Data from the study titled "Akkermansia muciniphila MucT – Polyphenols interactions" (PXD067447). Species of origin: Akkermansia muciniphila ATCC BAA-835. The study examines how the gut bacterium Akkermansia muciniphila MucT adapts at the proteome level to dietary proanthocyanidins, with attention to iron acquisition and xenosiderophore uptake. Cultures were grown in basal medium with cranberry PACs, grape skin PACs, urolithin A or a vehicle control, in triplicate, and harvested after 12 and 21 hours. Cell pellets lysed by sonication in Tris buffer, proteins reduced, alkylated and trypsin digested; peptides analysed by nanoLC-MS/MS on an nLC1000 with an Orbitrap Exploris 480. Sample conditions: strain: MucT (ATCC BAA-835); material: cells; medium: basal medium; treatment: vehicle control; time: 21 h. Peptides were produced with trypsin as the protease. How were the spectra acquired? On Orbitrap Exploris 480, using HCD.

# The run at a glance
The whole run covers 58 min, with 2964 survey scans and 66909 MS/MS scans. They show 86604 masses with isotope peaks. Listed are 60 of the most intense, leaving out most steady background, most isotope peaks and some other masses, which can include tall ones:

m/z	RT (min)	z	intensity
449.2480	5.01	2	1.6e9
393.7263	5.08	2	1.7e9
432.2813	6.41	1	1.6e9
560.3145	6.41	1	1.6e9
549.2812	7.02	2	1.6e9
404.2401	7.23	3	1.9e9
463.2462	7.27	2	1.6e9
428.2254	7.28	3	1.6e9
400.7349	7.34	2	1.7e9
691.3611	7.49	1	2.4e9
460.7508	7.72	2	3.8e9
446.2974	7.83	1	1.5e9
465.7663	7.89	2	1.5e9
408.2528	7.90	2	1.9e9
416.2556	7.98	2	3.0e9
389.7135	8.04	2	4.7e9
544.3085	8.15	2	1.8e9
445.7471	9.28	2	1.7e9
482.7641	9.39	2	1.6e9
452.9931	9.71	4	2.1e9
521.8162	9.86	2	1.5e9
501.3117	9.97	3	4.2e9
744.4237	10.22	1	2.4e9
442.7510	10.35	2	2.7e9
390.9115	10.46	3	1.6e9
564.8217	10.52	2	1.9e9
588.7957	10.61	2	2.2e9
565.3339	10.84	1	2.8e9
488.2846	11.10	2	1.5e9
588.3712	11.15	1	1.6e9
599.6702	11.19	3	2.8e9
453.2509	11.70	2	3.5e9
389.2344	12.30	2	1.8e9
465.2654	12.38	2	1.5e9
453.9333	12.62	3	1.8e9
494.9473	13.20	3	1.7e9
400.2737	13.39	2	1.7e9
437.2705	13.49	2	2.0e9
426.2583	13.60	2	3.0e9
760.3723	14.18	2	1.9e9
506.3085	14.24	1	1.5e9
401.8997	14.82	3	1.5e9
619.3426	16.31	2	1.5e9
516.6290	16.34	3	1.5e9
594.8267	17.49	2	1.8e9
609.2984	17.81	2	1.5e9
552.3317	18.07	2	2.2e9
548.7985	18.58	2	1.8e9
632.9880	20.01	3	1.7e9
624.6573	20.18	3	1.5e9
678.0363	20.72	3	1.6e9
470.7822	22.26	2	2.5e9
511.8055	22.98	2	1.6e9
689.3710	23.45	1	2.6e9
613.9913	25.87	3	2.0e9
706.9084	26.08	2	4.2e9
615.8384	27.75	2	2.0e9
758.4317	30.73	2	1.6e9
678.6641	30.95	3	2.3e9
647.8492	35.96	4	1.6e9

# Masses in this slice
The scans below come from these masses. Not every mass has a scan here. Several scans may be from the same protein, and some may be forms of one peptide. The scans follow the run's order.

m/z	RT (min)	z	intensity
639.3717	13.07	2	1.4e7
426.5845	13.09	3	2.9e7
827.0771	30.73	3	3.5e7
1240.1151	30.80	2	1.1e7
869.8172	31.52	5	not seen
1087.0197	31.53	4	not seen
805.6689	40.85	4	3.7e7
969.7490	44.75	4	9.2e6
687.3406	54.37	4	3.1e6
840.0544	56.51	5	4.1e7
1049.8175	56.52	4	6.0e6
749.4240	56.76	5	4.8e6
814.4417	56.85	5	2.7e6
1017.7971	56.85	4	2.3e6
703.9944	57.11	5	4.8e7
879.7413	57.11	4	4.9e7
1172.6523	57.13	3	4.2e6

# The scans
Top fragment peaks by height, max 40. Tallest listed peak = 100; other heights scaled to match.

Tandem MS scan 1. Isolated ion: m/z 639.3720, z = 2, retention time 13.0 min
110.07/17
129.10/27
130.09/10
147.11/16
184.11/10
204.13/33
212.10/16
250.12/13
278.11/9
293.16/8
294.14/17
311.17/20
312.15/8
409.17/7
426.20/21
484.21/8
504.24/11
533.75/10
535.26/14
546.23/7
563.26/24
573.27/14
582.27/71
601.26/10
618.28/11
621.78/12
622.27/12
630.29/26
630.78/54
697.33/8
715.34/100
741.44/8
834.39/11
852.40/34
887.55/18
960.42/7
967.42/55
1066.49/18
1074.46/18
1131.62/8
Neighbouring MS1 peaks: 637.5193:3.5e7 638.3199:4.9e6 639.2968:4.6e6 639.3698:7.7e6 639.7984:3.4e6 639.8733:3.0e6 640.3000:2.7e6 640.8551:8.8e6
Fragment annotation:
147.11 y1 +K
887.55 y7
278.11 b2 +NY
1131.62 b9
129.10 y1-H2O
130.09 y1-NH3
250.12 a2
Call: NYLPRPVYKK
Est. probability: 90%

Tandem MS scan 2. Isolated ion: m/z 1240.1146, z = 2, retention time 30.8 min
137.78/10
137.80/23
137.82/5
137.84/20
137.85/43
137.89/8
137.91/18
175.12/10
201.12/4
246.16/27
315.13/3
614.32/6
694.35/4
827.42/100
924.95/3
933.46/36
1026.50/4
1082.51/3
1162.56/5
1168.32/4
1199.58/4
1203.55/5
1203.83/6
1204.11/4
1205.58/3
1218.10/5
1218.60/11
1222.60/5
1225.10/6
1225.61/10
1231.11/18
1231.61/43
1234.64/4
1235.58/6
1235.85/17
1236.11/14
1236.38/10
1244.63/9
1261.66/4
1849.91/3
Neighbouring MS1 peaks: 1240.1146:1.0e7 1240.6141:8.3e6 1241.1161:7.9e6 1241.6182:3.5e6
Fragment annotation:
175.12 y1 +R
246.16 y2 +A
694.35 y6
1261.66 y12
827.42 y16^2
933.46 y18^2 +PD
1026.50 y20^2 +GE
201.12 b2 +SL
614.32 b6
1244.63 y12-NH3
924.95 y18-NH3^2
1231.11 precursor-H2O^2
1231.61 precursor-NH3^2
315.13 int QGE
Call: SLVQGEPDASSFPSGGLRATFEAR
Est. probability: 90%

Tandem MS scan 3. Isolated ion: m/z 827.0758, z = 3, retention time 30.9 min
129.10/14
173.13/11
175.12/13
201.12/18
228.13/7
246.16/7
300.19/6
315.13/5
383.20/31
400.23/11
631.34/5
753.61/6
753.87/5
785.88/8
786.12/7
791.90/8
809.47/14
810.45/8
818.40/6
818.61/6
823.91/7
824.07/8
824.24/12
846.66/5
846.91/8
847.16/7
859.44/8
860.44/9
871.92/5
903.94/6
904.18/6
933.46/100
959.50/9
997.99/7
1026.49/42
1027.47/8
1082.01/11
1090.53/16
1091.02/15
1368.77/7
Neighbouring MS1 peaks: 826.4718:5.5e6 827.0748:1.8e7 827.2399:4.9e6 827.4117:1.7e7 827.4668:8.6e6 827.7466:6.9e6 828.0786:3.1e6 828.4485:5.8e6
Same neutral mass as scan 2, in a different charge state and at about the same time. The peaks in common include that scan's b2, y1, y2, y18^2 and y20^2.
Fragment annotation:
175.12 y1 +R
246.16 y2 +A
631.34 y12^2
791.90 y15^2 +SSF
933.46 y18^2 +PDA
997.99 y19^2 +E
1026.49 y20^2 +G
1090.53 y21^2 +Q
201.12 b2 +SL
300.19 b3 +V
1082.01 y21-NH3^2
173.13 a2
228.13 int VQ
Call: SLVQGEPDASSFPSGGLRATFEAR
Est. probability: 90%

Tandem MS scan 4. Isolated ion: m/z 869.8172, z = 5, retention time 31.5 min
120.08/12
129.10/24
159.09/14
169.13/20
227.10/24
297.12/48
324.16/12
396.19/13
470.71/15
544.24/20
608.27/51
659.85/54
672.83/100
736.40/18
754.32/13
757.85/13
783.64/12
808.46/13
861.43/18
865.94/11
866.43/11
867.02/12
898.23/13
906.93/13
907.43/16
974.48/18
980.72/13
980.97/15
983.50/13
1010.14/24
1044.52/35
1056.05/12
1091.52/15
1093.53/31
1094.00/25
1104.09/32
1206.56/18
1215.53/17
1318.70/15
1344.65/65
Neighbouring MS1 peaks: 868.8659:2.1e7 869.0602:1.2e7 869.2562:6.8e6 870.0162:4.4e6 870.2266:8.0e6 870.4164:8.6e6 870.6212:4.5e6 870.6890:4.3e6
Fragment annotation:
808.46 y7
1318.70 y12
659.85 y12^2
754.32 b7
470.71 b8^2 +W
544.24 b9^2 +F
1215.53 b10 +Q
608.27 b10^2
129.10 y1-H2O
120.08 F immonium
159.09 W immonium
Call: GASHYTHWFQPLNGSTAEKHDSFVDVDPEGNLELKFSGK
Est. probability: 60%

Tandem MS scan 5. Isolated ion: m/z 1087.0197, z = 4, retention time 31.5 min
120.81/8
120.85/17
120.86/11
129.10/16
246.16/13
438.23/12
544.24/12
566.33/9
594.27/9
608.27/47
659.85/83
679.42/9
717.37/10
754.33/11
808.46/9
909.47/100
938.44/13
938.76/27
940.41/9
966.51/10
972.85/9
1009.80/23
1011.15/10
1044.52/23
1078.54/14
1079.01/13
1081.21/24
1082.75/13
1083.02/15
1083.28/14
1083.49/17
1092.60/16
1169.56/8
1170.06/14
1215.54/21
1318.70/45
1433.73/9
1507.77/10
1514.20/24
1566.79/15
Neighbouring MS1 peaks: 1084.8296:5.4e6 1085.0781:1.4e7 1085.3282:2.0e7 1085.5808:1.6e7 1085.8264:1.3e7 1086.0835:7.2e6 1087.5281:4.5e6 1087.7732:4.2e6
Fragment annotation:
438.23 y4
566.33 y5 +K
679.42 y6 +L
808.46 y7 +E
1092.60 y10 +GNL
1318.70 y12 +PE
659.85 y12^2
1433.73 y13 +D
717.37 y13^2
754.33 b7
940.41 b8 +W
544.24 b9^2 +F
1215.54 b10 +Q
608.27 b10^2
938.44 b25^3
1514.20 b27^2 +VD
1009.80 b27^3
129.10 y1-H2O
1082.75 precursor-NH3^4
Call: GASHYTHWFQPLNGSTAEKHDSFVDVDPEGNLELKFSGK
Est. probability: 90%

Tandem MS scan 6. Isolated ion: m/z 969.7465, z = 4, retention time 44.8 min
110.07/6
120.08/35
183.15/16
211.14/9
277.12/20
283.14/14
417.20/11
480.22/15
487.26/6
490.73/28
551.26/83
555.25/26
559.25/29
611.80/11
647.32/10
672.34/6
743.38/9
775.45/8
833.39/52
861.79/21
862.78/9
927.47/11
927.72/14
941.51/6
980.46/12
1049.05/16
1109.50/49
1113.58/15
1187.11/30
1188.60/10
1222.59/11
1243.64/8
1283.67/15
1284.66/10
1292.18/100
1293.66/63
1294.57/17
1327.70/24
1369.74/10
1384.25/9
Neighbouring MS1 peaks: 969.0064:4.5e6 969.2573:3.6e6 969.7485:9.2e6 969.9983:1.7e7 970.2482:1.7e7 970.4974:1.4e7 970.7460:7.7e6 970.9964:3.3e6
Fragment annotation:
775.45 y6
1369.74 y11
941.51 y16^2
1049.05 y18^2 +SQ
1113.58 y19^2 +E
1187.11 y20^2 +F
1292.18 y22^2 +PI
861.79 y22^3
1327.70 y23^2 +A
1384.25 y24^2 +I
480.22 b4
551.26 b5 +A
833.39 b8 +PGQ
417.20 b8^2
980.46 b9 +F
490.73 b9^2
1109.50 b10 +E
555.25 b10^2
1222.59 b11 +I
611.80 b11^2
647.32 b12^2 +A
1283.67 y22-NH3^2
743.38 b14-H2O^2
183.15 int PI-CO
211.14 int PI
277.12 int FE
283.14 int PGQ
487.26 int PIFE
559.25 int PGQFE
672.34 int PGQFEI
110.07 H immonium
120.08 F immonium
Call: HNEVAPGQFEIAPIFESQNLAVDHNMLVMEVLRK
Est. probability: 90%

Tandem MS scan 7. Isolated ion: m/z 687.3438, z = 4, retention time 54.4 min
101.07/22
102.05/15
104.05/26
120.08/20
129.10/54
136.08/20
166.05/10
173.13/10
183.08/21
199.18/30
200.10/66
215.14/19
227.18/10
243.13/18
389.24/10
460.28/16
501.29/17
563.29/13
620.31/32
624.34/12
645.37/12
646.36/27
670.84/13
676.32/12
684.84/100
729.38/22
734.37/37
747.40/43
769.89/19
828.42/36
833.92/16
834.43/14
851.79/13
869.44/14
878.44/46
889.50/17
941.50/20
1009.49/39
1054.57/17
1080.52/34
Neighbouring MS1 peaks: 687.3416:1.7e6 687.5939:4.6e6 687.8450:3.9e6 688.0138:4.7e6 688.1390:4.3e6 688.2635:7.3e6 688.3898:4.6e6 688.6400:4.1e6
Fragment annotation:
389.24 y3 +LEK
460.28 y4 +A
646.36 y5 +W
747.40 y6 +T
878.44 y7 +M
1009.49 y8 +M
1080.52 y9 +A
729.38 b6
563.29 b10^2
620.31 b11^2 +N
684.84 b12^2 +E
734.37 b13^2 +V
769.89 b14^2 +A
833.92 b15^2 +Q
869.44 b16^2 +A
129.10 y1-H2O
676.32 b12-NH3^2
200.10 int AQ
215.14 int LE-CO
243.13 int LE
101.07 Q immonium
102.05 E immonium
104.05 M immonium
Call: KDEKLDPDIANEVAQAMMTWALEK
Est. probability: 99%

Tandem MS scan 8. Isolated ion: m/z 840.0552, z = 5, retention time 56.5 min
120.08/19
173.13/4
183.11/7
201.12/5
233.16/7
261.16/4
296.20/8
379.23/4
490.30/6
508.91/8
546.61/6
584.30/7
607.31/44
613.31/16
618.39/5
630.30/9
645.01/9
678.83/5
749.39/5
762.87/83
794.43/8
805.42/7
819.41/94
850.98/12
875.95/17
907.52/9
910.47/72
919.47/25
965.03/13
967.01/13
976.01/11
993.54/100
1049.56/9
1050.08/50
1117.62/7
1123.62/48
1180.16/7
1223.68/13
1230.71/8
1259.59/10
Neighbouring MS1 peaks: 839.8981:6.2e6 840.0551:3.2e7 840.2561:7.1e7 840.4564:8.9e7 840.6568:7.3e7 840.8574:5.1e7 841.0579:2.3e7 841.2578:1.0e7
Fragment annotation:
490.30 y5
618.39 y6 +K
1117.62 y10
1230.71 y11 +I
794.43 y14^2 +DEI
850.98 y15^2 +L
907.52 y16^2 +L
965.03 y17^2 +D
993.54 y18^2 +G
1050.08 y19^2 +L
1123.62 y20^2 +F
1180.16 y21^2 +I
1223.68 y22^2 +S
1259.59 b12
630.30 b12^2
678.83 b13^2 +P
762.87 b15^2 +PA
508.91 b15^3
819.41 b16^2 +I
546.61 b16^3
875.95 b17^2 +I
584.30 b17^3
919.47 b18^2 +S
613.31 b18^3
976.01 b19^2 +I
910.47 b18-H2O^2
967.01 b19-H2O^2
173.13 int IS-CO
183.11 int IS-H2O
201.12 int IS
233.16 int IF-CO
261.16 int IF
379.23 int PPAI
120.08 F immonium
Call: SGNEHRLGAHEAPPAIISIFLGDLLDEIIEQIEKGGTKK
Est. probability: 90%

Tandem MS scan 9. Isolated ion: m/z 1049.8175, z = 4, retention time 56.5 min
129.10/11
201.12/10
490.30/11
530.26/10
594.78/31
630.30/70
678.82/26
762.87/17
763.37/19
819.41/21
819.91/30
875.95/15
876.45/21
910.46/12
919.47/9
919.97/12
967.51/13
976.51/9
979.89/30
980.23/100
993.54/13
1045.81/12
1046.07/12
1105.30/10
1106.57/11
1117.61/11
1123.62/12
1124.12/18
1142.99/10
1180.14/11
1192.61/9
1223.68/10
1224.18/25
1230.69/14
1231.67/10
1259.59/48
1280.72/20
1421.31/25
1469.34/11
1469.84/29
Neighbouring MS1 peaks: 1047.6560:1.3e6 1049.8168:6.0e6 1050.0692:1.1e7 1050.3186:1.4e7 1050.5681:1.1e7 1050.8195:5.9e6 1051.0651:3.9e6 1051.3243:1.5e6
Same neutral mass as scan 8, at another charge and at about the same time. Recurring here: that scan's b16^2, b17^2, b18^2, y5, y10, y18^2, y20^2 and y22^2.
Fragment annotation:
490.30 y5
1117.61 y10
993.54 y18^2
1123.62 y20^2 +FL
1223.68 y22^2 +SI
1469.34 y27^2
979.89 y27^3
530.26 b10^2
594.78 b11^2 +E
1259.59 b12 +A
630.30 b12^2
678.82 b13^2 +P
762.87 b15^2 +PA
819.41 b16^2 +I
875.95 b17^2 +I
919.47 b18^2 +S
129.10 y1-H2O
910.46 b18-H2O^2
967.51 b19-NH3^2
201.12 int IS
763.37 b15^2 13C
819.91 b16^2 13C
876.45 b17^2 13C
919.97 b18^2 13C
980.23 y27^3 13C
1124.12 y20^2 13C
1224.18 y22^2 13C
1469.84 y27^2 13C
Call: SGNEHRLGAHEAPPAIISIFLGDLLDEIIEQIEKGGTKK
Est. probability: 90%

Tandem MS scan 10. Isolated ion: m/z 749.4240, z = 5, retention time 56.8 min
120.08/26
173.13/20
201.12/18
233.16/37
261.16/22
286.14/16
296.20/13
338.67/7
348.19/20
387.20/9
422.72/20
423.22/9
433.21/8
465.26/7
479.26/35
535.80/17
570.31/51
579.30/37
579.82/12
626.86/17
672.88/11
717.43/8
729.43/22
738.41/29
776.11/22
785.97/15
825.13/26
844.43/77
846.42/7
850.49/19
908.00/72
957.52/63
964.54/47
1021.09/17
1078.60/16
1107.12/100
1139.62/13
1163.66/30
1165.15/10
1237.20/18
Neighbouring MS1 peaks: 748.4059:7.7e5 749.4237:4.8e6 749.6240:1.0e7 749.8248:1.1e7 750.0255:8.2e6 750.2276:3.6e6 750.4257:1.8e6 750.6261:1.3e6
Fragment annotation:
717.43 y7
672.88 y12^2
729.43 y13^2 +I
785.97 y14^2 +I
850.49 y15^2 +E
908.00 y16^2 +D
964.54 y17^2 +L
1021.09 y18^2 +L
1078.60 y19^2 +D
1107.12 y20^2 +G
738.41 y20^3
1163.66 y21^2 +L
776.11 y21^3
1237.20 y22^2 +F
825.13 y22^3
338.67 b7^2
387.20 b8^2 +P
844.43 b9 +A
422.72 b9^2
957.52 b10 +I
479.26 b10^2
535.80 b11^2 +I
1139.62 b12-H2O
570.31 b12-H2O^2
626.86 b13-H2O^2
173.13 int IS-CO
201.12 int IS
233.16 int IF-CO
261.16 int IF
286.14 int LGD
348.19 int SIF
433.21 int FLGD
120.08 F immonium
Call: LGAHEAPPAIISIFLGDLLDEIIEQIEKGGTKKAR
Est. probability: 99%

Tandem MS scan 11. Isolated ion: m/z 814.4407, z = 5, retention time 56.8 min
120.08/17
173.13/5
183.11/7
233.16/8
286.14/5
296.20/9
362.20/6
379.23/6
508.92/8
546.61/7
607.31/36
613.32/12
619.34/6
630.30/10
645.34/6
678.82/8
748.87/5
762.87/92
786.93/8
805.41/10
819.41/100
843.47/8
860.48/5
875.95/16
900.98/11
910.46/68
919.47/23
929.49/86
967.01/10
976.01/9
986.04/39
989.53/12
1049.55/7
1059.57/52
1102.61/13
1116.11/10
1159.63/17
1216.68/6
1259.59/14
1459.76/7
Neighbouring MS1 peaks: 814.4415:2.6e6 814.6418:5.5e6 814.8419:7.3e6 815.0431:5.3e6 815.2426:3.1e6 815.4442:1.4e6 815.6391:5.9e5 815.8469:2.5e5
Relative to scan 8, the neutral mass is about 128.07 Da lighter. The peaks in common include that scan's b15^2, b15^3, b16^2, b16^3, b17^2, b18^2, b18^3 and b19^2. Moved by the same mass, divided by the ion's charge: scan 8's y11 to 1102.61 (y10 here), y15^2 to 786.93 (y14^2 here), y16^2 to 843.47 (y15^2 here), y17^2 to 900.98 (y16^2 here), y18^2 to 929.49 (y17^2 here).
Fragment annotation:
362.20 y4
619.34 y6 +EK
860.48 y8 +QI
989.53 y9 +E
1102.61 y10 +I
1459.76 y13 +DEI
786.93 y14^2 +L
843.47 y15^2 +L
900.98 y16^2 +D
929.49 y17^2 +G
986.04 y18^2 +L
1059.57 y19^2 +F
1116.11 y20^2 +I
1159.63 y21^2 +S
1259.59 b12
630.30 b12^2
678.82 b13^2 +P
762.87 b15^2 +PA
508.92 b15^3
819.41 b16^2 +I
546.61 b16^3
875.95 b17^2 +I
919.47 b18^2 +S
613.32 b18^3
976.01 b19^2 +I
1049.55 b20^2 +F
910.46 b18-H2O^2
967.01 b19-H2O^2
286.14 int LGD
379.23 int PPAI
120.08 F immonium
Call: SGNEHRLGAHEAPPAIISIFLGDLLDEIIEQIEKGGTK
Est. probability: 90%

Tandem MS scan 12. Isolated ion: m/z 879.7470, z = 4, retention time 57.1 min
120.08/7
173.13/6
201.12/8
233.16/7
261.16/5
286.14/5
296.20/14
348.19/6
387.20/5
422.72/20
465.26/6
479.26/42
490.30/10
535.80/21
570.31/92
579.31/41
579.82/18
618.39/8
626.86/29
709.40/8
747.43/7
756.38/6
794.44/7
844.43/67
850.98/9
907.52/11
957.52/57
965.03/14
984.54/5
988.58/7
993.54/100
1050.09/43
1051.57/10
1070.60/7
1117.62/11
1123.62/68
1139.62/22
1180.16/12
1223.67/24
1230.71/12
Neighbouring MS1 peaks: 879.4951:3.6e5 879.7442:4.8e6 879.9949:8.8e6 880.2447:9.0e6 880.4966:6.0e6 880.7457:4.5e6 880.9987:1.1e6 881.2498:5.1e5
Relative to scan 10, the neutral mass is about 227.12 Da lighter. Shared peaks include that scan's b8^2, b9, b9^2, b10, b10^2 and b11^2. Shifted by that mass, divided by the ion's charge: that scan's y7 to 490.30 (y5 here), y17^2 to 850.98 (y15^2 here), y18^2 to 907.52 (y16^2 here), y20^2 to 993.54 (y18^2 here), y21^2 to 1050.09 (y19^2 here).
Fragment annotation:
490.30 y5
618.39 y6 +K
747.43 y7 +E
988.58 y9 +QI
1117.62 y10 +E
1230.71 y11 +I
850.98 y15^2
907.52 y16^2 +L
993.54 y18^2 +GD
1050.09 y19^2 +L
1123.62 y20^2 +F
1180.16 y21^2 +I
1223.67 y22^2 +S
387.20 b8^2
844.43 b9 +A
422.72 b9^2
957.52 b10 +I
479.26 b10^2
1070.60 b11 +I
535.80 b11^2
709.40 b14^2 +SIF
984.54 y18-H2O^2
1139.62 b12-H2O
570.31 b12-H2O^2
626.86 b13-H2O^2
173.13 int IS-CO
201.12 int IS
233.16 int IF-CO
261.16 int IF
286.14 int LGD
348.19 int SIF
120.08 F immonium
Call: LGAHEAPPAIISIFLGDLLDEIIEQIEKGGTKK
Est. probability: 90%

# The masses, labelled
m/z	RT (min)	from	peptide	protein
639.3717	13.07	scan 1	NYLPRPVYKK	Glutamine synthetase catalytic region (B2URJ8)
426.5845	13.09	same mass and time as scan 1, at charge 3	NYLPRPVYKK	Glutamine synthetase catalytic region (B2URJ8)
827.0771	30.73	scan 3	SLVQGEPDASSFPSGGLRATFEAR	Glutamine synthetase catalytic region (B2URJ8)
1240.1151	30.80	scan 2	SLVQGEPDASSFPSGGLRATFEAR	Glutamine synthetase catalytic region (B2URJ8)
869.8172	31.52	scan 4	GASHYTHWFQPLNGSTAEKHDSFVDVDPEGNLELKFSGK (uncertain)	Glutamine synthetase catalytic region (B2URJ8), if the peptide is right
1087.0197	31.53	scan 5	GASHYTHWFQPLNGSTAEKHDSFVDVDPEGNLELKFSGK	Glutamine synthetase catalytic region (B2URJ8)
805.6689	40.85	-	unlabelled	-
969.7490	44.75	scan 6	HNEVAPGQFEIAPIFESQNLAVDHNMLVMEVLRK	Glutamine synthetase catalytic region (B2URJ8)
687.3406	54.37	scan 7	KDEKLDPDIANEVAQAMMTWALEK	Glutamine synthetase catalytic region (B2URJ8)
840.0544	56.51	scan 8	SGNEHRLGAHEAPPAIISIFLGDLLDEIIEQIEKGGTKK	Glutamine synthetase catalytic region (B2URJ8)
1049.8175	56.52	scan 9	SGNEHRLGAHEAPPAIISIFLGDLLDEIIEQIEKGGTKK	Glutamine synthetase catalytic region (B2URJ8)
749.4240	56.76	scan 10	LGAHEAPPAIISIFLGDLLDEIIEQIEKGGTKKAR	Glutamine synthetase catalytic region (B2URJ8)
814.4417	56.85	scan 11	SGNEHRLGAHEAPPAIISIFLGDLLDEIIEQIEKGGTK	Glutamine synthetase catalytic region (B2URJ8)
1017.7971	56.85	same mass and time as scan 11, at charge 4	SGNEHRLGAHEAPPAIISIFLGDLLDEIIEQIEKGGTK	Glutamine synthetase catalytic region (B2URJ8)
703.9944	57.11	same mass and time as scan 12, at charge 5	LGAHEAPPAIISIFLGDLLDEIIEQIEKGGTKK	Glutamine synthetase catalytic region (B2URJ8)
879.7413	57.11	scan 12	LGAHEAPPAIISIFLGDLLDEIIEQIEKGGTKK	Glutamine synthetase catalytic region (B2URJ8)
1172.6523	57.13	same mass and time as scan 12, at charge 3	LGAHEAPPAIISIFLGDLLDEIIEQIEKGGTKK	Glutamine synthetase catalytic region (B2URJ8)

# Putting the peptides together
- Scans 1, 2, 3, 5, 6, 7, 8, 9, 10, 11 and 12: 9 peptides of Glutamine synthetase catalytic region (Amuc_1258, B2URJ8). These scans cover residues 32-41, 48-134, 278-311 and 387-427 of its 703 residues. Scan 4 may belong here too.